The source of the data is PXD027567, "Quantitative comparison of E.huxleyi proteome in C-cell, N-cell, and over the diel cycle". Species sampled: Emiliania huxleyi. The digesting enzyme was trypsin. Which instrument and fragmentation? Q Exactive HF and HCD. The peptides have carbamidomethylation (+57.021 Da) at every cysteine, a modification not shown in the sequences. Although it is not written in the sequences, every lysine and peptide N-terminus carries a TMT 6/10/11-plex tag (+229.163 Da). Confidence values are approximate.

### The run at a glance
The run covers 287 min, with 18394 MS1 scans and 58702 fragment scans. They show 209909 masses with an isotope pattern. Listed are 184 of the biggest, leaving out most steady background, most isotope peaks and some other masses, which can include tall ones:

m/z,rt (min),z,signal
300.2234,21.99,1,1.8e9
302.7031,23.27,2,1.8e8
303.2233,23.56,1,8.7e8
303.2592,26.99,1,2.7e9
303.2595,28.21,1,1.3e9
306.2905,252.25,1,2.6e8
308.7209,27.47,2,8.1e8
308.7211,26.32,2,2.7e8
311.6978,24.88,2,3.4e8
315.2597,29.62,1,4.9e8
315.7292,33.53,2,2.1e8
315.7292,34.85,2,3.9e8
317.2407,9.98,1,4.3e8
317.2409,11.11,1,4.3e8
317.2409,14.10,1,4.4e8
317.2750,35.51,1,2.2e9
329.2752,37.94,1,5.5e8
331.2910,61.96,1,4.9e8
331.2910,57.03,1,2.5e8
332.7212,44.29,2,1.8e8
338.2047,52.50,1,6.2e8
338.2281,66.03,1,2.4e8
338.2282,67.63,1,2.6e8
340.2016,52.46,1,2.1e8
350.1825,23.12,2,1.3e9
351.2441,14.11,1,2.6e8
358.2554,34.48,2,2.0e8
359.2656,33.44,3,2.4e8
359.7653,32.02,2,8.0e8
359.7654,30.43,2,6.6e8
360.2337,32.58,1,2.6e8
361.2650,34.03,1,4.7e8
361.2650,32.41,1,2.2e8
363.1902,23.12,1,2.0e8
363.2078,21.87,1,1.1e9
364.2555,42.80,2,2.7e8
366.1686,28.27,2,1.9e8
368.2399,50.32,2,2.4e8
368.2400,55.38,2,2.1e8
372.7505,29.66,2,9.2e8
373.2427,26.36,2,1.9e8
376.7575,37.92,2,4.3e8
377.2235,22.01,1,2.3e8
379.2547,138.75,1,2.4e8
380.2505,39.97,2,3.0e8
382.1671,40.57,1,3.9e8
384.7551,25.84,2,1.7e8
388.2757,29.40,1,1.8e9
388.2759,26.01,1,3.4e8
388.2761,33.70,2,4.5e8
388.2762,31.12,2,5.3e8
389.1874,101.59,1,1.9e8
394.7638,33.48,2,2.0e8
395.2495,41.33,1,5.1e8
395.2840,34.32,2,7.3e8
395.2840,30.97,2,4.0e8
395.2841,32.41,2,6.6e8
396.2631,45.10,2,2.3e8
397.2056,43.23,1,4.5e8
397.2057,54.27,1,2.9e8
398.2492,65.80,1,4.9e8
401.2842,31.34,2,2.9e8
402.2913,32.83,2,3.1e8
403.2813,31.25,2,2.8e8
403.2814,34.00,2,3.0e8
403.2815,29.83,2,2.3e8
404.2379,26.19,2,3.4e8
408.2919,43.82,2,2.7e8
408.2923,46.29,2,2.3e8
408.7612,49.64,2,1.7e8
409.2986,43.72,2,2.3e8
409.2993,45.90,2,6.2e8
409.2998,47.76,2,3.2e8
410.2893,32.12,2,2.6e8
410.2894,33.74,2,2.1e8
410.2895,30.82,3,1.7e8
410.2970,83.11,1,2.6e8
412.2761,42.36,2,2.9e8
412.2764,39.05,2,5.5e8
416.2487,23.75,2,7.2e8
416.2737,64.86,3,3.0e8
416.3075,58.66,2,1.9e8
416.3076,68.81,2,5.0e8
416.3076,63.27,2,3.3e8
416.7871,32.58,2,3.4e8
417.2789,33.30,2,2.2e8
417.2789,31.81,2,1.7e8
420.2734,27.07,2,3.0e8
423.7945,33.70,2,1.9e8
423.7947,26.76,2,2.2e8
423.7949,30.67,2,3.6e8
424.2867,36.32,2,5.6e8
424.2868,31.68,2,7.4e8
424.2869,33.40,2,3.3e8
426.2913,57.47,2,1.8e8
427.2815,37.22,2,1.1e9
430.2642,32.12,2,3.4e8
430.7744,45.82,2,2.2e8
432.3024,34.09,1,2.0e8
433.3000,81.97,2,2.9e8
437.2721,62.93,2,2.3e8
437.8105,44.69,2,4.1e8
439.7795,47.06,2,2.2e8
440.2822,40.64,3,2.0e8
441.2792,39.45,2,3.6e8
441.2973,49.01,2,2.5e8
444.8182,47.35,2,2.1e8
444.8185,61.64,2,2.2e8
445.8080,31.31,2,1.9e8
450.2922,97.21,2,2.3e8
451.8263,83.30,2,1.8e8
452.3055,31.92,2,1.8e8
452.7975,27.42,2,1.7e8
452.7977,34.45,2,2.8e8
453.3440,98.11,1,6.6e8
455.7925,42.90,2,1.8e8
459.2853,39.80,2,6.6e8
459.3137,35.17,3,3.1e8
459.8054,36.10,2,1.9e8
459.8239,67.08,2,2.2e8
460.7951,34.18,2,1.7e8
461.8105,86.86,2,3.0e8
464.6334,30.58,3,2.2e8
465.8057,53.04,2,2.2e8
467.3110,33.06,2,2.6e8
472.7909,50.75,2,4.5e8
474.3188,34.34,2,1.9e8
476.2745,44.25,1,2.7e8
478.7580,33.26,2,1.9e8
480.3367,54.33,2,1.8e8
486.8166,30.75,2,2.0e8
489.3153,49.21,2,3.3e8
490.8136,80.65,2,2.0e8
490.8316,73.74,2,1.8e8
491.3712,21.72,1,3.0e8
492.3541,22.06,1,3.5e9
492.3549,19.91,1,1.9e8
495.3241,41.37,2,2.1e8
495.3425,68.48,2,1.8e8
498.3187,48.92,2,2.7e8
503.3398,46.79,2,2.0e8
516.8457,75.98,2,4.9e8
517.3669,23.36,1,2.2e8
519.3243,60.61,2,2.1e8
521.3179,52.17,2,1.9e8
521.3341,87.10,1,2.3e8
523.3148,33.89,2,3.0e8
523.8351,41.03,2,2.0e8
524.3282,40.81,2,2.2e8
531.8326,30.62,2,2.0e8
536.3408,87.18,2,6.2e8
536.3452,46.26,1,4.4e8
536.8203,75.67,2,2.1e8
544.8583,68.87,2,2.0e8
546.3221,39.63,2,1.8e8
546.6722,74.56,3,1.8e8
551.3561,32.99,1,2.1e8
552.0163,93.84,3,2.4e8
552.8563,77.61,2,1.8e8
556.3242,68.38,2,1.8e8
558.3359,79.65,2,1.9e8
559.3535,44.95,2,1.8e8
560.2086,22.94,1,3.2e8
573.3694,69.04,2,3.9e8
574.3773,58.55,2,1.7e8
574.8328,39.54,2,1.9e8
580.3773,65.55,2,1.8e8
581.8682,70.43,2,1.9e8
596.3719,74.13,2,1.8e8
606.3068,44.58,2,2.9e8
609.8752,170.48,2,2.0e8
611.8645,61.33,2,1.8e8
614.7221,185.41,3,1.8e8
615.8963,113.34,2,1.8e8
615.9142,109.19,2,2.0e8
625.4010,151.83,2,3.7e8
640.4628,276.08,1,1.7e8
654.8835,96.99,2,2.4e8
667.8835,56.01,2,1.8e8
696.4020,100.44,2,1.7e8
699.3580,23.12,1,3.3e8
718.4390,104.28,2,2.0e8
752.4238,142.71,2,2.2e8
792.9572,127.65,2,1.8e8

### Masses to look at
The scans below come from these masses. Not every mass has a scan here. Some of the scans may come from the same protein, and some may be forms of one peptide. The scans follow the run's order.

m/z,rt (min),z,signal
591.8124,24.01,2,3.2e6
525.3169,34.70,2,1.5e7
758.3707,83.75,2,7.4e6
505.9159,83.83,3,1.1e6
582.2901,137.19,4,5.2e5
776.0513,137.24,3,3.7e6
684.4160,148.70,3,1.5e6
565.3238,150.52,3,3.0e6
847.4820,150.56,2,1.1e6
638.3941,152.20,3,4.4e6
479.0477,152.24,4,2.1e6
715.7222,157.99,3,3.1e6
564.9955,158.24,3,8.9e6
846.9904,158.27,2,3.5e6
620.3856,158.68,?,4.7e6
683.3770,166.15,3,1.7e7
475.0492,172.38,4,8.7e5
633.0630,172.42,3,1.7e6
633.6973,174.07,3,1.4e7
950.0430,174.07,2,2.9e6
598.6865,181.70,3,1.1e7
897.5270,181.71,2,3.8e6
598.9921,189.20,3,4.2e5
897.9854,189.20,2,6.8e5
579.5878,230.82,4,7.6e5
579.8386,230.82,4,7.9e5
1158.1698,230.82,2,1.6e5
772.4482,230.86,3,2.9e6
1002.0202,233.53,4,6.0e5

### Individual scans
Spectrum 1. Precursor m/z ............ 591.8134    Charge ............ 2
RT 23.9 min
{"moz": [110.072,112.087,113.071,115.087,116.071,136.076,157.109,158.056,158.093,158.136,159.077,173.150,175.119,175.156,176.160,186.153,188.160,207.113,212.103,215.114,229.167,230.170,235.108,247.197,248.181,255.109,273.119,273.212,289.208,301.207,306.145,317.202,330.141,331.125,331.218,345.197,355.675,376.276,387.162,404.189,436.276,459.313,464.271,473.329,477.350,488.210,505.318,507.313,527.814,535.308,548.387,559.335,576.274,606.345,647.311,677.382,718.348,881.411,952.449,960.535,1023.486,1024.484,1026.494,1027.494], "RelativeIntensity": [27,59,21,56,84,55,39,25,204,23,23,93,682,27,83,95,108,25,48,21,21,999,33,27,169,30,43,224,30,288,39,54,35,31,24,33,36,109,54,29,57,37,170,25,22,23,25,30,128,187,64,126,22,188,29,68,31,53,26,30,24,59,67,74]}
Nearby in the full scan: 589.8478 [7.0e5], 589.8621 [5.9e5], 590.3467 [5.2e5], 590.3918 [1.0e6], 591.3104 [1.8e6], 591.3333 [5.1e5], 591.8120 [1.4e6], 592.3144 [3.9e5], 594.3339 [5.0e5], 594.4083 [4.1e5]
Assignments: y_1 +R = 175.119, y_4 +GGD = 404.189, y_6 +AT = 576.274, y_7 +A = 647.311, y_8 +A = 718.348, y_9 +Y = 881.411, b_1 +A = 301.207, b_2 +Y = 464.271, b_3 +A = 535.308, b_4 +A = 606.345, b_5 +A = 677.382, y_1-H2O = 157.109, y_1-NH3 = 158.093, y_2-NH3 = 273.119, y_3-NH3 = 330.141, y_4-NH3 = 387.162, y_5-NH3 = 488.210, a_1 = 273.212, a_2 = 436.276, a_3 = 507.313, internal TG = 159.077, internal YA-CO = 207.113, internal YA = 235.108, internal YAA = 306.145, internal TGGD = 331.125, Imm-R-NH3 = 112.087, Imm-Y = 136.076, whole tag = 230.170
Putative peptide: AYAAATGGDR selected as M+1
Estimated confidence: secure, 99%

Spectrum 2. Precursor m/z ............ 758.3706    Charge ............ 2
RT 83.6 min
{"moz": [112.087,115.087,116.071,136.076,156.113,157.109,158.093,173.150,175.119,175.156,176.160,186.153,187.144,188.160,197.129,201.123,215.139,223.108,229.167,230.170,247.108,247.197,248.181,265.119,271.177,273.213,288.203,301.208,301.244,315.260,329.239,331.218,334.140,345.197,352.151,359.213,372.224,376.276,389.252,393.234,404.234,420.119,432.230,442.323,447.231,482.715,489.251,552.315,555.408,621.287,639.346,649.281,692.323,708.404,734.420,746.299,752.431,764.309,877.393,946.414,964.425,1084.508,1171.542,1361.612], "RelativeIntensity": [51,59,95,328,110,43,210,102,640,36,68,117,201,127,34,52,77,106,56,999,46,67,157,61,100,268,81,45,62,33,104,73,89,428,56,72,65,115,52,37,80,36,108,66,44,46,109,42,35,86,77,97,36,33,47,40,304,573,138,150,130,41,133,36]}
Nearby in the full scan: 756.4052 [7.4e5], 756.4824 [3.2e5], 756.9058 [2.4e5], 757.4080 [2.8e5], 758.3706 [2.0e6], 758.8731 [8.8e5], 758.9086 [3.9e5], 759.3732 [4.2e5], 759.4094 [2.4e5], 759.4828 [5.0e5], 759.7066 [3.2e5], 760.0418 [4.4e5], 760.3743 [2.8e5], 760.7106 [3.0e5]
Assignments: y_1 +R = 175.119, y_2 +L = 288.203, y_3 +T = 389.252, y_4 +Y = 552.315, y_5 +S = 639.346, y_6 +I = 752.431, y_9 +GCD = 1084.508, y_10 +S = 1171.542, b_1 +D = 345.197, b_2 +S = 432.230, b_3 +G = 489.251, b_4 +C = 649.281, b_5 +D = 764.309, b_6 +I = 877.393, b_7 +S = 964.425, y_1-H2O = 157.109, y_1-NH3 = 158.093, y_2-NH3 = 271.177, y_3-NH3 = 372.224, y_6-H2O = 734.420, b_5-H2O = 746.299, b_7-H2O = 946.414, a_2 = 404.234, a_4 = 621.287, internal TL-CO = 187.144, internal TL-H2O = 197.129, internal IS = 201.123, internal TL = 215.139, internal YT-H2O = 247.108, internal YT = 265.119, internal SYT-H2O = 334.140, internal SYT = 352.151, internal SGCD = 420.119, Imm-R-NH3 = 112.087, Imm-Y = 136.076, whole tag = 230.170
Putative peptide: DSGCDISYTLR
Estimated confidence: secure, 99%

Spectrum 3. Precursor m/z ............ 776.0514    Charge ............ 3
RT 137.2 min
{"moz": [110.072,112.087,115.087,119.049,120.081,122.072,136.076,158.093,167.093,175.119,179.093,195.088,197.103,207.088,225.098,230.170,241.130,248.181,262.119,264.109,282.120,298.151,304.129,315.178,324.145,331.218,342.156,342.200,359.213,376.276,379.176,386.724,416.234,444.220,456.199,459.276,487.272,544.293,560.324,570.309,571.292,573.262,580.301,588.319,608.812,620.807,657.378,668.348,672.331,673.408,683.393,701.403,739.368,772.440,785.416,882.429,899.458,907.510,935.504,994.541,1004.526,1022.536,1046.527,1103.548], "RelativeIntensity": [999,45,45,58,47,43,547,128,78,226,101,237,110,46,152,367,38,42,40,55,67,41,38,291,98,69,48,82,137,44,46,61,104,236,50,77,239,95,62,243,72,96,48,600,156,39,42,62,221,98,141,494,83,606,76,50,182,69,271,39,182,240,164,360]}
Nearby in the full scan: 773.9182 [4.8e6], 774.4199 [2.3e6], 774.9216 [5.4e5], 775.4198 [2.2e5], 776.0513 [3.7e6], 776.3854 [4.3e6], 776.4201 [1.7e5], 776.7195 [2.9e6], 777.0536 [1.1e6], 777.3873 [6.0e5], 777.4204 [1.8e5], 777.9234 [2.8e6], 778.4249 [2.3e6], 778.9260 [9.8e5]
Assignments: y_1 +R = 175.119, y_3 +GM(ox) = 379.176, b_1 +E = 359.213, b_2 +G = 416.234, b_3 +A = 487.272, b_4 +T = 588.319, b_5 +L = 701.403, b_6 +A = 772.440, b_7 +Y = 935.504, b_8 +S = 1022.536, b_9++ +H = 580.301, b_10++ +G = 608.812, b_12++ +FN = 739.368, y_1-NH3 = 158.093, y_3-CH4SO = 315.178, y_4-CH4SO = 444.220, y_5-CH4SO = 573.262, y_6-CH4SO = 672.331, y_7-CH4SO = 785.416, y_8-CH4SO = 899.458, y_9-CH4SO = 1046.527, y_10-CH4SO = 1103.548, b_4-H2O = 570.309, b_5-H2O = 683.393, b_8-H2O = 1004.526, b_9-H2O++ = 571.292, a_1 = 331.218, a_3 = 459.276, a_4 = 560.324, a_5 = 673.408, a_7 = 907.510, a_8 = 994.541, internal HG-CO = 167.093, internal HG = 195.088, internal SH-CO = 197.103, internal SH-H2O = 207.088, internal SH = 225.098, internal FN = 262.119, internal SHG-H2O = 264.109, internal SHG = 282.120, internal HGF = 342.156, internal IVE = 342.200, internal HGFN = 456.199, Imm-H = 110.072, Imm-R-NH3 = 112.087, Imm-F = 120.081, Imm-Y = 136.076, whole tag = 230.170
Putative peptide: EGATLAYSHGFNIVEEGM(ox)R
Estimated confidence: secure, 99%

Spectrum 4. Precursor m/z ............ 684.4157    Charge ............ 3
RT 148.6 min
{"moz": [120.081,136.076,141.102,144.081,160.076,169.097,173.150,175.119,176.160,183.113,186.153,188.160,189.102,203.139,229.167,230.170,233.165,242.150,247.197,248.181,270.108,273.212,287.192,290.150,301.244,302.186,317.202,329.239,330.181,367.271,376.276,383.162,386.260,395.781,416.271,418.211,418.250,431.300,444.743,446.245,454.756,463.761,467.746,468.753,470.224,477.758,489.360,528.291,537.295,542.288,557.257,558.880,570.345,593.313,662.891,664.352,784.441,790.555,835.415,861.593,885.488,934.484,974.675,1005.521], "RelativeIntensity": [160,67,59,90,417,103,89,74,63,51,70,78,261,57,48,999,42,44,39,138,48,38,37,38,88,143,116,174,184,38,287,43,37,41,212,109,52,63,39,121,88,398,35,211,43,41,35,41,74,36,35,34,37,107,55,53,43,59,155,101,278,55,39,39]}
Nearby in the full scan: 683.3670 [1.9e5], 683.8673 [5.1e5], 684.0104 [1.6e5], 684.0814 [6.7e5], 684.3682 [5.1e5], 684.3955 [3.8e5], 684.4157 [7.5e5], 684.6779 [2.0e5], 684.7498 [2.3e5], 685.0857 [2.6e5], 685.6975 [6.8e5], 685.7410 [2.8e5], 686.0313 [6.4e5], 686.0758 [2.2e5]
Assignments: y_1 +K = 376.276, y_2++ +K = 367.271, y_3 +G = 790.555, y_3++ = 395.781, y_4 +A = 861.593, y_4++ = 431.300, y_5 +I = 974.675, y_7++ +AA = 558.880, b_1 +S = 317.202, b_2 +E = 446.245, b_3 +F = 593.313, b_4 +A = 664.352, b_6 +NG = 835.415, b_7 +V = 934.484, b_8 +A = 1005.521, a_2 = 418.250, internal VAA = 242.150, Imm-F = 120.081, whole tag = 230.170
Putative peptide: SEFANGVAAIAGKK selected as M+1
Estimated confidence: secure, 99%

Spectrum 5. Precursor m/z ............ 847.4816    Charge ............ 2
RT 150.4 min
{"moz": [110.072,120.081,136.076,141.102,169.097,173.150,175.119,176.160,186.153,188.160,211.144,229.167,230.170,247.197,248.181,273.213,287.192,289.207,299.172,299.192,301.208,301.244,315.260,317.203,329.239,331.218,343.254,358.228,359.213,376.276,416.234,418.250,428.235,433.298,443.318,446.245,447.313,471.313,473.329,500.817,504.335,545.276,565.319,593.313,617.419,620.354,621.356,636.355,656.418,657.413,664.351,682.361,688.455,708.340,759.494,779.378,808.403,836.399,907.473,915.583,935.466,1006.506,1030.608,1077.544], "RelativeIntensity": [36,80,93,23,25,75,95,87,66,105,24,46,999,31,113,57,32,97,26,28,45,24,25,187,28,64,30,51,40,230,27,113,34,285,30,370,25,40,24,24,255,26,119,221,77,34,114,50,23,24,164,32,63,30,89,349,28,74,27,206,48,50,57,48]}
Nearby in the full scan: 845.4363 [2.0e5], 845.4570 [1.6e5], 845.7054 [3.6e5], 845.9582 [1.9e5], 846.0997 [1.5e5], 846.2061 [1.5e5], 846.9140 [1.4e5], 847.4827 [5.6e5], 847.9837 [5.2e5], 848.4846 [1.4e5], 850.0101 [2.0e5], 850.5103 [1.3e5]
Assignments: y_1 +K = 376.276, y_2 +G = 433.298, y_3 +A = 504.335, y_4 +I = 617.419, y_5 +A = 688.455, y_6 +A = 759.494, y_8 +GV = 915.583, y_9 +N(deam) = 1030.608, b_1 +S = 317.203, b_2 +E = 446.245, b_3 +F = 593.313, b_4 +A = 664.351, b_5 +N(deam) = 779.378, b_6 +G = 836.399, b_7 +V = 935.466, b_8 +A = 1006.506, b_9 +A = 1077.544, b_2-H2O = 428.235, a_1 = 289.207, a_2 = 418.250, a_3 = 565.319, a_4 = 636.355, a_6 = 808.403, a_7 = 907.473, internal GVAA = 299.172, Imm-F = 120.081, whole tag = 230.170
Putative peptide: SEFAN(deam)GVAAIAGK
Estimated confidence: secure, 99%

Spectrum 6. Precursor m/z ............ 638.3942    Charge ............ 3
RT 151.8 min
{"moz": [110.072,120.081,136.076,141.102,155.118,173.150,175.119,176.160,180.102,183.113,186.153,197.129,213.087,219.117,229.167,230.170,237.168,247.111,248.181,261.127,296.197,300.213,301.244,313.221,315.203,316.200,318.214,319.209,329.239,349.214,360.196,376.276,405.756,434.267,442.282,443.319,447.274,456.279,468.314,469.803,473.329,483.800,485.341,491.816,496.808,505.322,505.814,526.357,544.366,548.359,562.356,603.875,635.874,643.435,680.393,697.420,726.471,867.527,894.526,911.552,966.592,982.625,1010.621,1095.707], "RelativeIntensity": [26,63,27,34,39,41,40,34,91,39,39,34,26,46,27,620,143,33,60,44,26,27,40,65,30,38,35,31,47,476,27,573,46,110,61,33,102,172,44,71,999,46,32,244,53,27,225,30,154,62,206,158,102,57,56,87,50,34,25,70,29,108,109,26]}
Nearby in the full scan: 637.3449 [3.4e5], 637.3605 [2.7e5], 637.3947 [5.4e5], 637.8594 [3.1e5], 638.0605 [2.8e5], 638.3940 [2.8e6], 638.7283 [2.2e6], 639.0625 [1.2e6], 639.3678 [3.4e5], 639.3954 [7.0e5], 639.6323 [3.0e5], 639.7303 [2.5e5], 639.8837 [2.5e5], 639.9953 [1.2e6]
Assignments: y_1 +K = 376.276, y_2 +P = 473.329, y_2++ = 237.168, y_3 +A = 544.366, y_4 +V = 643.435, b_1 +V = 329.239, b_2 +R = 485.341, b_4 +PD = 697.420, b_4++ = 349.214, b_5++ +L = 405.756, b_6 +T = 911.552, b_6++ = 456.279, b_7 +V = 1010.621, b_7++ = 505.814, b_8++ +I = 562.356, b_9++ +M(ox) = 635.874, y_3-H2O = 526.357, y_5-CH4SO = 726.471, b_2-NH3 = 468.314, b_4-NH3 = 680.393, b_6-NH3 = 894.526, b_6-H2O++ = 447.274, b_7-H2O++ = 496.808, a_1 = 301.244, a_7 = 982.625, internal PD = 213.087, internal M(ox)V-CO = 219.117, internal M(ox)V = 247.111, internal IM(ox) = 261.127, internal VIM(ox) = 360.196, whole tag = 230.170
Putative peptide: VRPDLTVIM(ox)VAPK
Estimated confidence: secure, 99%

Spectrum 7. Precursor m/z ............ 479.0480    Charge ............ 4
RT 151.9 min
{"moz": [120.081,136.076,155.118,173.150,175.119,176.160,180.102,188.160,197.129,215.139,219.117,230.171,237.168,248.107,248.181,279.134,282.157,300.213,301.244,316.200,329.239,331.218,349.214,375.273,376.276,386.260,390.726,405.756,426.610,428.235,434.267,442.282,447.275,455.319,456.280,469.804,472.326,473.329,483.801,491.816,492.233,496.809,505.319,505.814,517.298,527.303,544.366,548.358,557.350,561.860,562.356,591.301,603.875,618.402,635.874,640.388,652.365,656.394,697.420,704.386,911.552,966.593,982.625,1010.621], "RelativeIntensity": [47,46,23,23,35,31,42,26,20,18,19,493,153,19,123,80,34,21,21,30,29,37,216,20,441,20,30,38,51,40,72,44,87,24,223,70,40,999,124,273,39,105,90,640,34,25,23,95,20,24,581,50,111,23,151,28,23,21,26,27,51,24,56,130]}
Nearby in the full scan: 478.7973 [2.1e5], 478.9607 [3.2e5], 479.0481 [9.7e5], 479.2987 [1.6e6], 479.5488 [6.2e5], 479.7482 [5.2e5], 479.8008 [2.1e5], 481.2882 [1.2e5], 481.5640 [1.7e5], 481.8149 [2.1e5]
The same neutral mass as scan 6, in a different charge state and at about the same time. Shared peaks include that scan's b_7, b_7++, b_8++, b_9++, y_1, y_2, y_2++ and y_3.
Assignments: y_1 +K = 376.276, y_2 +P = 473.329, y_2++ = 237.168, y_3 +A = 544.366, b_1 +V = 329.239, b_4 +RPD = 697.420, b_4++ = 349.214, b_5++ +L = 405.756, b_6 +T = 911.552, b_6++ = 456.280, b_7 +V = 1010.621, b_7++ = 505.814, b_8++ +I = 562.356, b_9++ +M(ox) = 635.874, y_2-H2O = 455.319, b_6-H2O++ = 447.275, b_7-H2O++ = 496.809, a_1 = 301.244, a_7 = 982.625, internal LT-H2O = 197.129, internal LT = 215.139, whole tag = 230.171
Putative peptide: VRPDLTVIM(ox)VAPK
Estimated confidence: secure, 99%

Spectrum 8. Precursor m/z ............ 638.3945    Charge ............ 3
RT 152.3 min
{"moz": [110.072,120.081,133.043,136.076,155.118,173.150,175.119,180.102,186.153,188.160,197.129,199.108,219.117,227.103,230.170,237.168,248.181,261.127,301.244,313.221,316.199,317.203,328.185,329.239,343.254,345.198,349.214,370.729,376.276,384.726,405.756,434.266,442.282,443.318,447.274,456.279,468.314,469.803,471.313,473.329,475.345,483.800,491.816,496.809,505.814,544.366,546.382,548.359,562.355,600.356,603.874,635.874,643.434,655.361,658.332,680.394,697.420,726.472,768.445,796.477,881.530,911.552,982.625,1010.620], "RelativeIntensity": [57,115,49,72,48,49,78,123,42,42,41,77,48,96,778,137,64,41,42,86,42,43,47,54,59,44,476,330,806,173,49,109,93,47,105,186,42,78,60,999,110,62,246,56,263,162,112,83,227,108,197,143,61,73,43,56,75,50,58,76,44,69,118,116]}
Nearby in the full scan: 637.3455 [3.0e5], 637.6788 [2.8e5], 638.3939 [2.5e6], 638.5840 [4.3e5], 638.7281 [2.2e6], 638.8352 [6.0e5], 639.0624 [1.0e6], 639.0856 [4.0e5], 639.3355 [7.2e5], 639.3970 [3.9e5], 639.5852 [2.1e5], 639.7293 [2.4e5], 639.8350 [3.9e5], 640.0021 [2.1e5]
The same precursor as scan 6. Recurring here: scan 6's b_7++, b_8++, b_9++, y_1, y_2, y_2++, y_3 and y_4.
Assignments: y_1 +K = 376.276, y_2 +P = 473.329, y_2++ = 237.168, y_3 +A = 544.366, y_4 +V = 643.434, b_1 +V = 329.239, b_4 +RPD = 697.420, b_4++ = 349.214, b_5++ +L = 405.756, b_6 +T = 911.552, b_6++ = 456.279, b_7 +V = 1010.620, b_7++ = 505.814, b_8++ +I = 562.355, b_9++ +M(ox) = 635.874, y_5-CH4SO = 726.472, b_2-NH3 = 468.314, b_4-NH3 = 680.394, b_6-H2O++ = 447.274, b_7-H2O++ = 496.809, a_1 = 301.244, a_7 = 982.625, internal IM(ox) = 261.127, whole tag = 230.170
Putative peptide: VRPDLTVIM(ox)VAPK
Estimated confidence: secure, 99%

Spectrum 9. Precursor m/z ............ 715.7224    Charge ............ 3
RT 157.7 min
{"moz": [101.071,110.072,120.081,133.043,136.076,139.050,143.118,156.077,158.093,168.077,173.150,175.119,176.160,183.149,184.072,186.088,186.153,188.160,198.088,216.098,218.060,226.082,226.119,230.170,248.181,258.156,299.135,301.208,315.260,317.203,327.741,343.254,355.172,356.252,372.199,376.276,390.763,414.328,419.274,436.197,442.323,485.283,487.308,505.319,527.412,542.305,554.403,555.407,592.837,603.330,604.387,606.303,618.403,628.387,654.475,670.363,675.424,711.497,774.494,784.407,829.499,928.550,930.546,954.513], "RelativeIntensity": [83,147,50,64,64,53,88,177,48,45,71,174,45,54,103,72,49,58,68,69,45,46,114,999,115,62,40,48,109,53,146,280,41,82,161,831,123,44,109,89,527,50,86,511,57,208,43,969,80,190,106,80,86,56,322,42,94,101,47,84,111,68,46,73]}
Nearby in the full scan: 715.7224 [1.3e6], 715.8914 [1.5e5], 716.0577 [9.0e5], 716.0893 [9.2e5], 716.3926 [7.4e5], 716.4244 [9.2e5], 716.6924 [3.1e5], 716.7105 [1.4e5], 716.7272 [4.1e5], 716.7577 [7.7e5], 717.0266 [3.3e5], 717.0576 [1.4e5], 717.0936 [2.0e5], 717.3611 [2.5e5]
Assignments: y_1 +R = 175.119, y_3 +NM(ox) = 436.197, y_5 +GL = 606.303, b_1 +I = 343.254, b_2 +V = 442.323, b_3 +I = 555.407, b_4 +V = 654.475, b_5 +G = 711.497, b_7 +CG = 928.550, y_1-NH3 = 158.093, y_2-CH4SO = 258.156, y_3-CH4SO = 372.199, y_4-CH4SO = 485.283, y_5-CH4SO = 542.305, y_6-CH4SO = 670.363, y_7-CH4SO = 784.407, y_9-CH4SO = 954.513, a_1 = 315.260, a_2 = 414.328, a_3 = 527.412, Imm-Q = 101.071, Imm-C(cam) = 133.043, whole tag = 230.170
Putative peptide: IVIVGCGAQGLNQGLNM(ox)R
Estimated confidence: secure, 99%

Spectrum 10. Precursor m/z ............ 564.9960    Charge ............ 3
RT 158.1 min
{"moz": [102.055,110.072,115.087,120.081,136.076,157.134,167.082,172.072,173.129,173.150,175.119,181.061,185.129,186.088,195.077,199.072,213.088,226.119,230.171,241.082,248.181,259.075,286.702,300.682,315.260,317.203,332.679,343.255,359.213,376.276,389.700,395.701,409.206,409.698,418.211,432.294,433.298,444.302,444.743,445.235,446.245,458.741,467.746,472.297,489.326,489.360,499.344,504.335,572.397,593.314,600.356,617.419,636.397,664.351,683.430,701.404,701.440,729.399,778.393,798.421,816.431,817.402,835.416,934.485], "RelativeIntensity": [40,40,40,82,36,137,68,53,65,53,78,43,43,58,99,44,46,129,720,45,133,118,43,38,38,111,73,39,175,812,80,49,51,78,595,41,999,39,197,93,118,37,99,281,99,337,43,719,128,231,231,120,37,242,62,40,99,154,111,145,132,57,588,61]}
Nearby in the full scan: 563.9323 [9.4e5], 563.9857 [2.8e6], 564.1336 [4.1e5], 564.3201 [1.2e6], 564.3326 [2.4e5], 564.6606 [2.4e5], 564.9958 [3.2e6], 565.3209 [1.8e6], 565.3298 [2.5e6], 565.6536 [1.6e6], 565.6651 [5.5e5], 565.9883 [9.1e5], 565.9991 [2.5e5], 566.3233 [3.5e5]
Relative to scan 5, the neutral mass is about 0.98 Da lighter. Recurring here: scan 5's b_1, b_2, b_3, b_4, y_1, y_2, y_3 and y_4. Shifted by that mass: scan 5's b_5 to 778.393, b_6 to 835.416, b_7 to 934.485.
Assignments: y_1 +K = 376.276, y_2 +G = 433.298, y_3 +A = 504.335, y_4 +I = 617.419, b_1 +S = 317.203, b_2 +E = 446.245, b_3 +F = 593.314, b_4 +A = 664.351, b_5 +N = 778.393, b_6 +G = 835.416, b_7 +V = 934.485, b_6-H2O = 817.402, internal AI-CO = 157.134, internal NG = 172.072, internal AI = 185.129, internal AN = 186.088, Imm-E = 102.055, Imm-F = 120.081, whole tag = 230.171
Putative peptide: SEFANGVAAIAGK
Estimated confidence: secure, 99%
Probably mixed in: ELQESIEM(ox)LK, charge 3, m/z 565.32; its peaks: b_2 = 472.297, y_2 = 489.360, b_3 = 600.356, y_3 = 636.397, b_4 = 729.399, b_5 = 816.431

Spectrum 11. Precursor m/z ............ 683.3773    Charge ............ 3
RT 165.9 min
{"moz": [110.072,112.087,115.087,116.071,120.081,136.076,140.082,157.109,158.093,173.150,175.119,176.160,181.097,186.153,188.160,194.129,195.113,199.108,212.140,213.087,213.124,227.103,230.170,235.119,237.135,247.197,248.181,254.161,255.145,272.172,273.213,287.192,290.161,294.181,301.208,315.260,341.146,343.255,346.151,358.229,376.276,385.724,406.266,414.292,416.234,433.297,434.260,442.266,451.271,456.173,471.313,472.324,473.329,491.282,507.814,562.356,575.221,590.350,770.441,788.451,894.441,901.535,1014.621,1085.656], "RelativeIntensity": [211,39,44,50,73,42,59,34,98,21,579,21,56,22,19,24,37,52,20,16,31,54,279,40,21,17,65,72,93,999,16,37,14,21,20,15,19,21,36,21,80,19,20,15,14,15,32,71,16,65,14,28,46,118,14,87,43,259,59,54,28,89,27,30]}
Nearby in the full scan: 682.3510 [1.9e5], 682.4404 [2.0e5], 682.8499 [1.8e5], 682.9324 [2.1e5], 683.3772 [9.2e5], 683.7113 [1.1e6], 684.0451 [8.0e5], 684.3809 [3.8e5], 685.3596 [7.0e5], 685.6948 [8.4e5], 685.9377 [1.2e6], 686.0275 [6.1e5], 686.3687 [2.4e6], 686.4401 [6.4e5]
Assignments: y_1 +R = 175.119, y_2 +P = 272.172, b_1 +G = 287.192, b_2 +F = 434.260, b_3 +G = 491.282, b_4 +V = 590.350, b_6 +PT = 788.451, b_7 +L = 901.535, b_8 +I = 1014.621, b_9 +A = 1085.656, y_1-H2O = 157.109, y_1-NH3 = 158.093, y_2-H2O = 254.161, y_2-NH3 = 255.145, b_6-H2O = 770.441, a_2 = 406.266, a_4 = 562.356, internal PT-H2O = 181.097, internal PT = 199.108, internal DP = 213.087, internal PE = 227.103, internal HP = 235.119, internal VH = 237.135, internal PEN = 341.146, internal PEND = 456.173, Imm-H = 110.072, Imm-R-NH3 = 112.087, Imm-F = 120.081, whole tag = 230.170
Putative peptide: GFGVPTLIAVHPENDPR
Estimated confidence: secure, 99%

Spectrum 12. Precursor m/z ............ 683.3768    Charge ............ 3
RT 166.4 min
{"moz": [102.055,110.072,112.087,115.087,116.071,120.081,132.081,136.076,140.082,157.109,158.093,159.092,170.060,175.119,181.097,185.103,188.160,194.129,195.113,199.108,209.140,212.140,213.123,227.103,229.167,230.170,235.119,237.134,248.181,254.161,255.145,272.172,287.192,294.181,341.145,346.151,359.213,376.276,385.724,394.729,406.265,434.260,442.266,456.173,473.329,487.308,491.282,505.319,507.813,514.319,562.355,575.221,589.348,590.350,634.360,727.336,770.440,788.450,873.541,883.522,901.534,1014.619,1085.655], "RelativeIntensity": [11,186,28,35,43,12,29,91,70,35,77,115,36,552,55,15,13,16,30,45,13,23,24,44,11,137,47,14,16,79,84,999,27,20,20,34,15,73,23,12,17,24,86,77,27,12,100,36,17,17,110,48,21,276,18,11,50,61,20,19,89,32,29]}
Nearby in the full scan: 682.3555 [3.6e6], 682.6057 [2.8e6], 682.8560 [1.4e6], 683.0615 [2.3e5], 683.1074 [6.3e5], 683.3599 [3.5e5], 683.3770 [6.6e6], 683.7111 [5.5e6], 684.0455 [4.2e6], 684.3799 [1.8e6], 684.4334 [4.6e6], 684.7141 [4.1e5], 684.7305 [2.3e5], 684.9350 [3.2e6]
The same precursor as scan 11. Shared peaks include scan 11's b_3, b_4, b_6, b_7, b_8, b_9, y_1 and y_2.
Assignments: y_1 +R = 175.119, y_2 +P = 272.172, y_6 = 727.336, b_1 +G = 287.192, b_2 +F = 434.260, b_3 +G = 491.282, b_4 +V = 590.350, b_6 +PT = 788.450, b_7 +L = 901.534, b_8 +I = 1014.619, b_9 +A = 1085.655, y_1-H2O = 157.109, y_1-NH3 = 158.093, y_2-H2O = 254.161, y_2-NH3 = 255.145, b_6-H2O = 770.440, b_7-H2O = 883.522, a_2 = 406.265, a_4 = 562.355, a_7 = 873.541, internal PT-H2O = 181.097, internal PT = 199.108, internal VH-CO = 209.140, internal PE = 227.103, internal HP = 235.119, internal VH = 237.134, internal PEN = 341.145, internal PEND = 456.173, Imm-E = 102.055, Imm-H = 110.072, Imm-R-NH3 = 112.087, Imm-F = 120.081, whole tag = 230.170
Putative peptide: GFGVPTLIAVHPENDPR
Estimated confidence: secure, 99%

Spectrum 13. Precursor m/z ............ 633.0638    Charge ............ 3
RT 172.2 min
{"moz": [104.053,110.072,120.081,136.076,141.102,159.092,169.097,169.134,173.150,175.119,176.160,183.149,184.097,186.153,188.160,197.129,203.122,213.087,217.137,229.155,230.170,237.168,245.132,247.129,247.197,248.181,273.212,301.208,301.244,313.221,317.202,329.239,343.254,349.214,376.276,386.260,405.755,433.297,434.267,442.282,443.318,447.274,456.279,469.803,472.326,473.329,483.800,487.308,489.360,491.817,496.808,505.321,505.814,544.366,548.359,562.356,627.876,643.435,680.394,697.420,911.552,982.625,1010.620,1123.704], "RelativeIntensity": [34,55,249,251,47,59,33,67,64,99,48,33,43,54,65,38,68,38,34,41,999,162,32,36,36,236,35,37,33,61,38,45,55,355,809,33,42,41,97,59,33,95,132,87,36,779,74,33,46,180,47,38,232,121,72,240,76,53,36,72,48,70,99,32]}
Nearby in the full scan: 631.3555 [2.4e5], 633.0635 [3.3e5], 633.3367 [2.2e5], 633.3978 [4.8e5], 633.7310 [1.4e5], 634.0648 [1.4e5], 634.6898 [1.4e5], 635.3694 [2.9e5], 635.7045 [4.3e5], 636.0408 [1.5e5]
Compared with scan 6, this peptide measures about 15.99 Da lighter. Shared peaks include that scan's b_7, b_7++, b_8++, y_1, y_2, y_2++, y_3 and y_4. Moved by the same mass, divided by the ion's charge: that scan's b_9++ to 627.876.
Assignments: y_1 +K = 376.276, y_2 +P = 473.329, y_2++ = 237.168, y_3 +A = 544.366, y_4 +V = 643.435, b_1 +V = 329.239, b_4 +RPD = 697.420, b_4++ = 349.214, b_5++ +L = 405.755, b_6 +T = 911.552, b_6++ = 456.279, b_7 +V = 1010.620, b_7++ = 505.814, b_8 +I = 1123.704, b_8++ = 562.356, b_9++ +M = 627.876, b_4-NH3 = 680.394, b_6-H2O++ = 447.274, b_7-H2O++ = 496.808, a_1 = 301.244, a_7 = 982.625, internal AP-CO = 141.102, internal AP = 169.097, internal PD = 213.087, internal IM-CO = 217.137, internal IM = 245.132, Imm-M = 104.053, whole tag = 230.170
Putative peptide: VRPDLTVIMVAPK
Estimated confidence: secure, 99%

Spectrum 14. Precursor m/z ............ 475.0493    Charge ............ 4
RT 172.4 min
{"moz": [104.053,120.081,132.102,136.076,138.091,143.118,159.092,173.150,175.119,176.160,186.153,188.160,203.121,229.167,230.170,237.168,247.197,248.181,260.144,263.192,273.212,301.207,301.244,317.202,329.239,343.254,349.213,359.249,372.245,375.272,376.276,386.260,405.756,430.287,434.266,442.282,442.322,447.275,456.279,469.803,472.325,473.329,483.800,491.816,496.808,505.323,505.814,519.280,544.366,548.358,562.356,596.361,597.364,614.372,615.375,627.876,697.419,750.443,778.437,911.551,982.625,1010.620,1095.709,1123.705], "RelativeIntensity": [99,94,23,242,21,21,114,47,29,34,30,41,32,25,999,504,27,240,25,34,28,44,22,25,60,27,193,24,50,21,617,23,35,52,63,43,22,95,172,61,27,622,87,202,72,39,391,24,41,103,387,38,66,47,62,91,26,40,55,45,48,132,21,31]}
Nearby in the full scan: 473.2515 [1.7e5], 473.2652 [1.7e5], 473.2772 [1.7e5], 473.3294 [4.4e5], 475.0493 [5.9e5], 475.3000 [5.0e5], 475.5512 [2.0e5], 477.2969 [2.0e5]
Same neutral mass as scan 13, at another charge and at about the same time. Recurring here: that scan's b_7++, b_8, b_8++, b_9++, y_1, y_2, y_2++ and y_3.
Assignments: y_1 +K = 376.276, y_2 +P = 473.329, y_2++ = 237.168, y_3 +A = 544.366, b_1 +V = 329.239, b_4 +RPD = 697.419, b_4++ = 349.213, b_5++ +L = 405.756, b_6 +T = 911.551, b_6++ = 456.279, b_7 +V = 1010.620, b_7++ = 505.814, b_8 +I = 1123.705, b_8++ = 562.356, b_9++ +M = 627.876, y_1-NH3 = 359.249, b_6-H2O++ = 447.275, b_7-H2O++ = 496.808, a_1 = 301.244, a_7 = 982.625, a_8 = 1095.709, Imm-M = 104.053, whole tag = 230.170
Putative peptide: VRPDLTVIMVAPK
Estimated confidence: secure, 99%

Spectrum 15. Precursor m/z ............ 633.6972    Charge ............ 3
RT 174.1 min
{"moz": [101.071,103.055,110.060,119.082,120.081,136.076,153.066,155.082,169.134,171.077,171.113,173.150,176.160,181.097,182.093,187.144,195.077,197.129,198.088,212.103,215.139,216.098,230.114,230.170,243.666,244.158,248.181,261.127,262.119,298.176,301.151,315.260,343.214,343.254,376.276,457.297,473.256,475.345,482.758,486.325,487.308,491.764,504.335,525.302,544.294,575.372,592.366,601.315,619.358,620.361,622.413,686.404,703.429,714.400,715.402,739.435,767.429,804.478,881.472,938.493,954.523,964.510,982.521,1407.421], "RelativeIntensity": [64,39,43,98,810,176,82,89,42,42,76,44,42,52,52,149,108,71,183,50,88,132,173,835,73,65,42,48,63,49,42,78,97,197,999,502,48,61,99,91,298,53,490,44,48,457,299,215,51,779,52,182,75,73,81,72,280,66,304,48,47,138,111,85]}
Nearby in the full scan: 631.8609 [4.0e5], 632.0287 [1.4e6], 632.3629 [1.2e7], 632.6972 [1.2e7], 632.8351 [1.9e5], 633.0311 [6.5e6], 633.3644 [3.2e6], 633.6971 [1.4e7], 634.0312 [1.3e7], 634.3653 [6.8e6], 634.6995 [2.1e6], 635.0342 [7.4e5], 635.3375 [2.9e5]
Assignments: y_1 +K = 376.276, y_2 +Q = 504.335, y_3 +A = 575.372, y_4 +Q = 703.429, y_5 +T = 804.478, b_1 +L = 343.254, b_2 +N = 457.297, b_3 +Y = 620.361, b_4 +F = 767.429, b_5 +N = 881.472, b_6 +T = 982.521, y_2-H2O = 486.325, y_2-NH3 = 487.308, y_2-NH3++ = 244.158, y_4-NH3 = 686.404, b_6-H2O = 964.510, a_1 = 315.260, a_3 = 592.366, a_4 = 739.435, a_6 = 954.523, internal TL-CO = 187.144, internal TL-H2O = 197.129, internal NT-H2O = 198.088, internal TQ-H2O = 212.103, internal TL = 215.139, internal NT = 216.098, internal TQ = 230.114, internal FN = 262.119, internal TQA = 301.151, Imm-Q = 101.071, Imm-F = 120.081, Imm-Y = 136.076, whole tag = 230.170
Putative peptide: LNYFNTLTQAQK
Estimated confidence: secure, 99%

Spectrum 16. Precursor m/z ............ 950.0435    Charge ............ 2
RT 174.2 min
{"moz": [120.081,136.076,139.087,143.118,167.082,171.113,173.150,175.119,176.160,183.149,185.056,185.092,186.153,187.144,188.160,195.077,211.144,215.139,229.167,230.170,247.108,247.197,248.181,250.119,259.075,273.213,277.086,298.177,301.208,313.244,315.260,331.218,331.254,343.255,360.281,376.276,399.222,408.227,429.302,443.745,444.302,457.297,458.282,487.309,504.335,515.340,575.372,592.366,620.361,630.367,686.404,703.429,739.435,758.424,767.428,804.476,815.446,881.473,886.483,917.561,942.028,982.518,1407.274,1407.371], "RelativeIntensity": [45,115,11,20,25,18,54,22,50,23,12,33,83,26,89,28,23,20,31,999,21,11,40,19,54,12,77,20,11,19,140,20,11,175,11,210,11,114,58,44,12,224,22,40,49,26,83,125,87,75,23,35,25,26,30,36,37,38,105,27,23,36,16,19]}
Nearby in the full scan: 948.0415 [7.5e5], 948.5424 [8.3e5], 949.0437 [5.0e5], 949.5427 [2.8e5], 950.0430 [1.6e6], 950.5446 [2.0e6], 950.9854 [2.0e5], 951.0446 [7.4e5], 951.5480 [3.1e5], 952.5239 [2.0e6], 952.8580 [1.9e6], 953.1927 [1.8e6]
The same neutral mass as scan 15, in a different charge state and at about the same time. Shared peaks include that scan's b_4, b_5, b_6, y_1, y_2, y_3, y_4 and y_5.
Assignments: y_1 +K = 376.276, y_2 +Q = 504.335, y_3 +A = 575.372, y_4 +Q = 703.429, y_5 +T = 804.476, y_6 +L = 917.561, b_1 +L = 343.255, b_2 +N = 457.297, b_3 +Y = 620.361, b_4 +F = 767.428, b_5 +N = 881.473, b_6 +T = 982.518, y_2-NH3 = 487.309, y_4-NH3 = 686.404, a_1 = 315.260, a_2 = 429.302, a_3 = 592.366, a_4 = 739.435, Imm-F = 120.081, Imm-Y = 136.076, whole tag = 230.170
Putative peptide: LNYFNTLTQAQK
Estimated confidence: secure, 99%

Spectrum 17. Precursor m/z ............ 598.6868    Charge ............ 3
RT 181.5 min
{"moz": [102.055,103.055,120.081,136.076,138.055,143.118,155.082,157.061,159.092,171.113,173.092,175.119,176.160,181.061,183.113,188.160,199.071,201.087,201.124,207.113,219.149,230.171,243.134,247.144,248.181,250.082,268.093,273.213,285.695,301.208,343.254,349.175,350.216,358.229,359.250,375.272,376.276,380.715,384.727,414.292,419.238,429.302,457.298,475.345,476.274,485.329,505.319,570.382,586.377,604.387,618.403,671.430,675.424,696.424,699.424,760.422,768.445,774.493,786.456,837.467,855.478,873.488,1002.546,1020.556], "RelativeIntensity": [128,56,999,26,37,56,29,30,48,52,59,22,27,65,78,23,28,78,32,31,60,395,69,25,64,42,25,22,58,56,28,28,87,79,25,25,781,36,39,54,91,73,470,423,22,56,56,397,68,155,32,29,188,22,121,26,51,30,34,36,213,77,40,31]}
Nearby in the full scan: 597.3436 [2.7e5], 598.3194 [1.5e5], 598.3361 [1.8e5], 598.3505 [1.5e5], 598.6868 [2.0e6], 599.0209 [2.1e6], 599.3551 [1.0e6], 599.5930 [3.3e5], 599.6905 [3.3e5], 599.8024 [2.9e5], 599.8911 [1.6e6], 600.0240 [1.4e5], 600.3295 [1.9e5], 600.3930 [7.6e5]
Assignments: y_1 +K = 376.276, y_2 +V = 475.345, y_3 +E = 604.387, y_4 +A = 675.424, y_5 +V = 774.493, b_1 +A = 301.208, b_2 +G = 358.229, b_3 +V = 457.298, b_4 +L = 570.382, b_5 +E = 699.424, b_6 +S = 786.456, b_7 +S = 873.488, b_8 +F = 1020.556, y_1-NH3 = 359.250, y_3-H2O = 586.377, b_6-H2O = 768.445, b_7-H2O = 855.478, b_8-H2O = 1002.546, a_1 = 273.213, a_3 = 429.302, a_5 = 671.430, internal VA-CO = 143.118, internal VA = 171.113, internal AE-CO = 173.092, internal AE = 201.087, internal FV-CO = 219.149, internal LE = 243.134, internal FV = 247.144, Imm-E = 102.055, Imm-F = 120.081, whole tag = 230.171
Putative peptide: AGVLESSFVAEVK
Estimated confidence: secure, 99%

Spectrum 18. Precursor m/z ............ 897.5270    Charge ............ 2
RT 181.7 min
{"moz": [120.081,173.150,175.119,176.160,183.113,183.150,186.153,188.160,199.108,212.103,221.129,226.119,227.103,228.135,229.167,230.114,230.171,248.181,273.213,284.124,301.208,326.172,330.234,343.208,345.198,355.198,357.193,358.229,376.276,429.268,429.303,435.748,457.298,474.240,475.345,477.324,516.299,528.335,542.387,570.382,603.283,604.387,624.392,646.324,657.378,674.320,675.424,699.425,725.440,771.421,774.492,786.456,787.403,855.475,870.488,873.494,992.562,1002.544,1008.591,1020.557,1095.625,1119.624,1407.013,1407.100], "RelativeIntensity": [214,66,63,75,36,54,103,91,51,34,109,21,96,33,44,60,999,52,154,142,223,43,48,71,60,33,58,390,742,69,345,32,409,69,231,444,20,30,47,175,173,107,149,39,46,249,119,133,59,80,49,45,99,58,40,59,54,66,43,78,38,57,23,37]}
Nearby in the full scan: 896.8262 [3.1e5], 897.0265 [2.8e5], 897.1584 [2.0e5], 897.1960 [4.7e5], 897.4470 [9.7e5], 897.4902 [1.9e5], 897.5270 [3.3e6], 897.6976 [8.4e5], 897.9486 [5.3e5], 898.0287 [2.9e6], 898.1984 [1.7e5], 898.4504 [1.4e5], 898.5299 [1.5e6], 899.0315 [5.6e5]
Same neutral mass as scan 17, at another charge and at about the same time. Recurring here: scan 17's b_6, b_7, b_8, y_1, y_2, y_3, y_4 and y_5.
Assignments: y_1 +K = 376.276, y_2 +V = 475.345, y_3 +E = 604.387, y_4 +A = 675.424, y_5 +V = 774.492, y_7 +SF = 1008.591, y_8 +S = 1095.625, b_1 +A = 301.208, b_2 +G = 358.229, b_3 +V = 457.298, b_4 +L = 570.382, b_5 +E = 699.425, b_6 +S = 786.456, b_7 +S = 873.494, b_8 +F = 1020.557, b_9 +V = 1119.624, b_7-H2O = 855.475, b_8-H2O = 1002.544, a_1 = 273.213, a_2 = 330.234, a_3 = 429.303, a_4 = 542.387, a_8 = 992.562, Imm-F = 120.081, whole tag = 230.171
Putative peptide: AGVLESSFVAEVK
Estimated confidence: secure, 99%

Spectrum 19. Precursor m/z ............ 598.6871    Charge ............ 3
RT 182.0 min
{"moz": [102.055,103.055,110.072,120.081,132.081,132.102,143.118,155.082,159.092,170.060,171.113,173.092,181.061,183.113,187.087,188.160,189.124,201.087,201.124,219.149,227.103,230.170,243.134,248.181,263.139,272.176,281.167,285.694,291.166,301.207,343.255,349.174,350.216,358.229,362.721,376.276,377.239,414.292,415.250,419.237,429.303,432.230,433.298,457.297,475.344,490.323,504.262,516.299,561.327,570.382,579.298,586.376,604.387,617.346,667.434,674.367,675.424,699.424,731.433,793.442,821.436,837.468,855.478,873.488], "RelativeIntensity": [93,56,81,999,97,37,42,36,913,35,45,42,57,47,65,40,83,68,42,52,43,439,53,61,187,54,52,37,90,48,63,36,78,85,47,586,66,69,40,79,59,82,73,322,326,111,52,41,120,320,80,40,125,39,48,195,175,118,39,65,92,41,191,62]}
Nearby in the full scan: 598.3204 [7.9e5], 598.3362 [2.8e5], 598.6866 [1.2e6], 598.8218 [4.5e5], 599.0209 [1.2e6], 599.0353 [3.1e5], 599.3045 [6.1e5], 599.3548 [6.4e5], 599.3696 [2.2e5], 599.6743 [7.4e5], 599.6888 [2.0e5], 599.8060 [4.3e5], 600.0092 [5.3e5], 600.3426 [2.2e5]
The same neutral mass as scan 18, at another charge and at about the same time. Recurring here: scan 18's b_3, b_4, b_5, b_7, y_1, y_2, y_3 and y_4.
Assignments: y_1 +K = 376.276, y_2 +V = 475.344, y_3 +E = 604.387, y_4 +A = 675.424, b_1 +A = 301.207, b_2 +G = 358.229, b_3 +V = 457.297, b_4 +L = 570.382, b_5 +E = 699.424, b_7 +SS = 873.488, y_3-H2O = 586.376, b_7-H2O = 855.478, a_3 = 429.303, internal VA-CO = 143.118, internal VA = 171.113, internal AE-CO = 173.092, internal AE = 201.087, internal LE = 243.134, Imm-E = 102.055, Imm-F = 120.081, whole tag = 230.170
Putative peptide: AGVLESSFVAEVK
Estimated confidence: secure, 99%

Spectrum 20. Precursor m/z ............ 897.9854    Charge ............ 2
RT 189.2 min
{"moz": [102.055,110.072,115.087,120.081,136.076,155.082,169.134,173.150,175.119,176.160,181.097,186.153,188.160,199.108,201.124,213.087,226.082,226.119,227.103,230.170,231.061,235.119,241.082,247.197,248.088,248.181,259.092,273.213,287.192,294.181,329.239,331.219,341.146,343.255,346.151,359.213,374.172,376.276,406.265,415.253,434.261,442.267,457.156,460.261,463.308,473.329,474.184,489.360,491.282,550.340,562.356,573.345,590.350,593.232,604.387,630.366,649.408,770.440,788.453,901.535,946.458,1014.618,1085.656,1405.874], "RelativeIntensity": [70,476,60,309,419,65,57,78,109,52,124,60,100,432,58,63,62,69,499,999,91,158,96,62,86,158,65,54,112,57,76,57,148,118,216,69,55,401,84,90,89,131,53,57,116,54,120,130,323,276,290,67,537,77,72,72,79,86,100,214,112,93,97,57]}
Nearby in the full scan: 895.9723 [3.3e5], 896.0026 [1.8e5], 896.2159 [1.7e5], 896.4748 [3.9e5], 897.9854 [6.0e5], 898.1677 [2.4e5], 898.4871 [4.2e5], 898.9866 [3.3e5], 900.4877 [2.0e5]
Relative to scan 12, this peptide measures about 253.15 Da lighter. The peaks in common include scan 12's b_1, b_2, b_3, b_4, b_6, b_7, b_8 and b_9. Moved by the same mass: scan 12's y_6 to 474.184 (y_4 here).
Assignments: y_2 +ND = 248.088, y_4 +PE = 474.184, b_1 +G = 287.192, b_2 +F = 434.261, b_3 +G = 491.282, b_4 +V = 590.350, b_6 +PT = 788.453, b_7 +L = 901.535, b_8 +I = 1014.618, b_9 +A = 1085.656, y_2-NH3 = 231.061, y_4-NH3 = 457.156, y_5-H2O = 593.232, b_6-H2O = 770.440, a_2 = 406.265, a_4 = 562.356, internal PEN = 341.146, Imm-E = 102.055, Imm-H = 110.072, Imm-F = 120.081, whole tag = 230.170
Putative peptide: GFGVPTLIAVHPEND
Estimated confidence: secure, 99%

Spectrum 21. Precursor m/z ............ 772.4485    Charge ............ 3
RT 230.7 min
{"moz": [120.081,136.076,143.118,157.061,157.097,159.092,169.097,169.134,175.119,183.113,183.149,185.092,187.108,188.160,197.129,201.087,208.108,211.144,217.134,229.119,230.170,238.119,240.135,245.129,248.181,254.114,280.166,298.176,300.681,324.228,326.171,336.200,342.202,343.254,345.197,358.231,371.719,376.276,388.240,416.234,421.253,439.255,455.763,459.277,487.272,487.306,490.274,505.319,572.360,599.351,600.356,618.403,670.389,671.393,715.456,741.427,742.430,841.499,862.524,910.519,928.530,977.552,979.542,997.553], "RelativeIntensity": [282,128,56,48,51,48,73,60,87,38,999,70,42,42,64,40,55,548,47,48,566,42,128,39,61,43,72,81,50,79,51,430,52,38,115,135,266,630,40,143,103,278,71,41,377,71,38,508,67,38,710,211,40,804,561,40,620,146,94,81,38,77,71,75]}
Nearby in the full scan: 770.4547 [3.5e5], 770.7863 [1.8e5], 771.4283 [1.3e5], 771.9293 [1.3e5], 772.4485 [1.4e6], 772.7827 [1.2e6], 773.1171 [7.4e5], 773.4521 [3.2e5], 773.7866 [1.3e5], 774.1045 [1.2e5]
Assignments: y_1 +K = 376.276, y_2 +E = 505.319, y_3 +I = 618.403, y_4 +P = 715.456, y_4++ = 358.231, y_5 +F = 862.524, y_6 +D = 977.552, b_1 +D = 345.197, b_2 +A = 416.234, b_3 +A = 487.272, b_4 +L = 600.356, b_5 +A = 671.393, b_6 +A = 742.430, b_7 +V = 841.499, b_8 +S = 928.530, y_2-H2O = 487.306, b_8-H2O = 910.519, b_9-H2O = 997.553, a_2 = 388.240, a_3 = 459.277, a_4 = 572.360, internal SP-CO = 157.097, internal VS-H2O = 169.097, internal PL-CO = 183.149, internal SP = 185.092, internal VS = 187.108, internal PL = 211.144, internal FP-CO = 217.134, internal LD = 229.119, internal FP = 245.129, internal SPL-H2O = 280.166, internal SPL = 298.176, internal PLL = 324.228, internal LLD = 342.202, internal PLLD = 439.255, Imm-F = 120.081, whole tag = 230.170
Putative peptide: DAALAAVSSPLLDFPIEK
Estimated confidence: secure, 99%

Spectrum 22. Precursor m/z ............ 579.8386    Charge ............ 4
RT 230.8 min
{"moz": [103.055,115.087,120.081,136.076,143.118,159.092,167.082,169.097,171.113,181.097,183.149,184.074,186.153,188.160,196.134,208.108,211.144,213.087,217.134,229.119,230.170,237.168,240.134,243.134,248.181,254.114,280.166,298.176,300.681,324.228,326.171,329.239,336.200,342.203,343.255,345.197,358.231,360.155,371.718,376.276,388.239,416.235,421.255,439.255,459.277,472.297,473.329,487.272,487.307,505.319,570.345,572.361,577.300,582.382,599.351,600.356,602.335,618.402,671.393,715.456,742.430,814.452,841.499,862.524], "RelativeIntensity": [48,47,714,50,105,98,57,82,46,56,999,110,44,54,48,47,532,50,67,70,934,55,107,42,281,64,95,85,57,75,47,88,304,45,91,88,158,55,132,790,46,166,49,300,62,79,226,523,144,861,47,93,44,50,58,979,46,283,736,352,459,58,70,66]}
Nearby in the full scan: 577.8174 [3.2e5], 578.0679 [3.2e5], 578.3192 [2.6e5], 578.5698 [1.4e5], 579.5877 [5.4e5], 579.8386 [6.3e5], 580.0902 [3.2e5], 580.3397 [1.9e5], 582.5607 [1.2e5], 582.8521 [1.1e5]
Assignments: y_1 +K = 376.276, y_2 +E = 505.319, y_3 +I = 618.402, y_4 +P = 715.456, y_4++ = 358.231, y_5 +F = 862.524, b_1 +D = 345.197, b_2 +A = 416.235, b_3 +A = 487.272, b_4 +L = 600.356, b_5 +A = 671.393, b_6 +A = 742.430, b_7 +V = 841.499, y_2-H2O = 487.307, a_2 = 388.239, a_3 = 459.277, a_4 = 572.361, internal AV-CO = 143.118, internal AV = 171.113, internal PL-CO = 183.149, internal PL = 211.144, internal LD = 229.119, internal IE = 243.134, internal SPL-H2O = 280.166, internal SPL = 298.176, internal PLL = 324.228, internal LLD = 342.203, internal DFP = 360.155, internal PLLD = 439.255, Imm-F = 120.081, whole tag = 230.170
Putative peptide: DAALAAVSSPLLDFPIEK selected as M+1
Estimated confidence: secure, 99%

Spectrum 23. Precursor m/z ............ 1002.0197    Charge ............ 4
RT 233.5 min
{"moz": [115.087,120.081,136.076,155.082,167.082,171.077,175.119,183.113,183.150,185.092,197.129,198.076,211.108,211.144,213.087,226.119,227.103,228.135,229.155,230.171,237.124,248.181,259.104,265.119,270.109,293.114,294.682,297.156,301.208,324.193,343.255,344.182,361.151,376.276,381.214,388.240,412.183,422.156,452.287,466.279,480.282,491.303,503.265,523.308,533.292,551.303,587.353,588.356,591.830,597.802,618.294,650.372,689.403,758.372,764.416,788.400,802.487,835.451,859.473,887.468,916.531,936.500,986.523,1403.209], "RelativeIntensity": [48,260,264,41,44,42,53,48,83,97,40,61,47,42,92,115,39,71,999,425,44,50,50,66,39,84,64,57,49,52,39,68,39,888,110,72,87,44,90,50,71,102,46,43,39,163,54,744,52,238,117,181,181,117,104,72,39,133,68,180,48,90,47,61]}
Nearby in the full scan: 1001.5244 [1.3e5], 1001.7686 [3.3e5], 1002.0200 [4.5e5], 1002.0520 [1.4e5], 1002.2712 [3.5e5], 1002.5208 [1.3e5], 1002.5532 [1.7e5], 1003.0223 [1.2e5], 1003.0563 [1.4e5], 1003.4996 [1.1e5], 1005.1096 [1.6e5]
Assignments: y_1 +K = 376.276, y_2 +D = 491.303, y_3 +P = 588.356, y_3++ = 294.682, y_4 +T = 689.403, y_5 +L = 802.487, y_6 +N = 916.531, b_1 +A = 301.208, b_2 +S = 388.240, b_3 +Y = 551.303, b_4 +V = 650.372, b_5 +N = 764.416, b_6 +A = 835.451, b_7 +T = 936.500, b_3-H2O = 533.292, a_3 = 523.308, internal IP-CO = 183.150, internal PD-CO = 185.092, internal IP = 211.144, internal PD = 213.087, internal PQ = 226.119, internal LN = 228.135, internal TY-CO = 237.124, internal SNG = 259.104, internal TY = 265.119, internal YE = 293.114, internal PQA = 297.156, internal PQAD = 412.183, internal YEE = 422.156, internal LIPQ = 452.287, Imm-F = 120.081, Imm-Y = 136.076, whole tag = 230.171
Putative peptide: ASYVNATSNGFAVGTYEELIPQADM(ox)VLNLTPDK selected as M+2
Estimated confidence: probable, 90%

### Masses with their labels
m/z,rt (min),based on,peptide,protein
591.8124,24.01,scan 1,AYAAATGGDR selected as M+1,Acetohydroxy-acid reductoisomerase (A0A7S3X672)
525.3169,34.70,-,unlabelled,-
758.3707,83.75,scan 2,DSGCDISYTLR,Acetohydroxy-acid reductoisomerase (A0A7S3X672)
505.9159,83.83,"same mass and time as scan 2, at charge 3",DSGCDISYTLR,Acetohydroxy-acid reductoisomerase (A0A7S3X672)
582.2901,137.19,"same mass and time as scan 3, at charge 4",EGATLAYSHGFNIVEEGM(ox)R,Acetohydroxy-acid reductoisomerase (A0A7S3X672)
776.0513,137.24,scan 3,EGATLAYSHGFNIVEEGM(ox)R,Acetohydroxy-acid reductoisomerase (A0A7S3X672)
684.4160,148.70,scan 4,SEFANGVAAIAGKK selected as M+1,Acetohydroxy-acid reductoisomerase (A0A7S3X672)
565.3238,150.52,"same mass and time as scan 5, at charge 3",SEFAN(deam)GVAAIAGK,Acetohydroxy-acid reductoisomerase (A0A7S3X672)
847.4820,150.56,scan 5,SEFAN(deam)GVAAIAGK,Acetohydroxy-acid reductoisomerase (A0A7S3X672)
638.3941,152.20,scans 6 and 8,VRPDLTVIM(ox)VAPK,Acetohydroxy-acid reductoisomerase (A0A7S3X672)
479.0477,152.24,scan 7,VRPDLTVIM(ox)VAPK,Acetohydroxy-acid reductoisomerase (A0A7S3X672)
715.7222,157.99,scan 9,IVIVGCGAQGLNQGLNM(ox)R,Acetohydroxy-acid reductoisomerase (A0A7S3X672)
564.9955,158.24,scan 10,SEFANGVAAIAGK,Acetohydroxy-acid reductoisomerase (A0A7S3X672)
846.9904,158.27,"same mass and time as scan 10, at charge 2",SEFANGVAAIAGK,Acetohydroxy-acid reductoisomerase (A0A7S3X672)
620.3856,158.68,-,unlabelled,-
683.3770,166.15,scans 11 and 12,GFGVPTLIAVHPENDPR,Acetohydroxy-acid reductoisomerase (A0A7S3X672)
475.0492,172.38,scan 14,VRPDLTVIMVAPK,Acetohydroxy-acid reductoisomerase (A0A7S3X672)
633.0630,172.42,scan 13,VRPDLTVIMVAPK,Acetohydroxy-acid reductoisomerase (A0A7S3X672)
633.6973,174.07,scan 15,LNYFNTLTQAQK,Acetohydroxy-acid reductoisomerase (A0A7S3X672)
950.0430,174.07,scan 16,LNYFNTLTQAQK,Acetohydroxy-acid reductoisomerase (A0A7S3X672)
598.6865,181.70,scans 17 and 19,AGVLESSFVAEVK,Acetohydroxy-acid reductoisomerase (A0A7S3X672)
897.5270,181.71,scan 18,AGVLESSFVAEVK,Acetohydroxy-acid reductoisomerase (A0A7S3X672)
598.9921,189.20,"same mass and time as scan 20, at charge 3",GFGVPTLIAVHPEND,Acetohydroxy-acid reductoisomerase (A0A7S3X672)
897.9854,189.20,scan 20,GFGVPTLIAVHPEND,Acetohydroxy-acid reductoisomerase (A0A7S3X672)
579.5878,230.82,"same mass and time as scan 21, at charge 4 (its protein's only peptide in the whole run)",DAALAAVSSPLLDFPIEK,Tubulin/FtsZ GTPase domain-containing protein (R1BBP8) (rests on one peptide)
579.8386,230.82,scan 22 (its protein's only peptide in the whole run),DAALAAVSSPLLDFPIEK selected as M+1,Tubulin/FtsZ GTPase domain-containing protein (R1BBP8) (rests on one peptide)
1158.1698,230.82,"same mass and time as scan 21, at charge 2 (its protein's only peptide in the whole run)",DAALAAVSSPLLDFPIEK,Tubulin/FtsZ GTPase domain-containing protein (R1BBP8) (rests on one peptide)
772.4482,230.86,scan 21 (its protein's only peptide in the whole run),DAALAAVSSPLLDFPIEK,Tubulin/FtsZ GTPase domain-containing protein (R1BBP8) (rests on one peptide)
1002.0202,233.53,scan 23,ASYVNATSNGFAVGTYEELIPQADM(ox)VLNLTPDK selected as M+2,Acetohydroxy-acid reductoisomerase (A0A7S3X672)

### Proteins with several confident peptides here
- Scans 1, 2, 3, 4, 5, 6, 7, 8, 9, 10, 11, 12, 13, 14, 15, 16, 17, 18, 19, 20 and 23: 12 peptides of Acetohydroxy-acid reductoisomerase (EHUX00137_LOCUS45838, A0A7S3X672). These scans cover residues 23-34, 47-89, 98-130, 145-176, 189-205 and 214-236 of its 524 residues.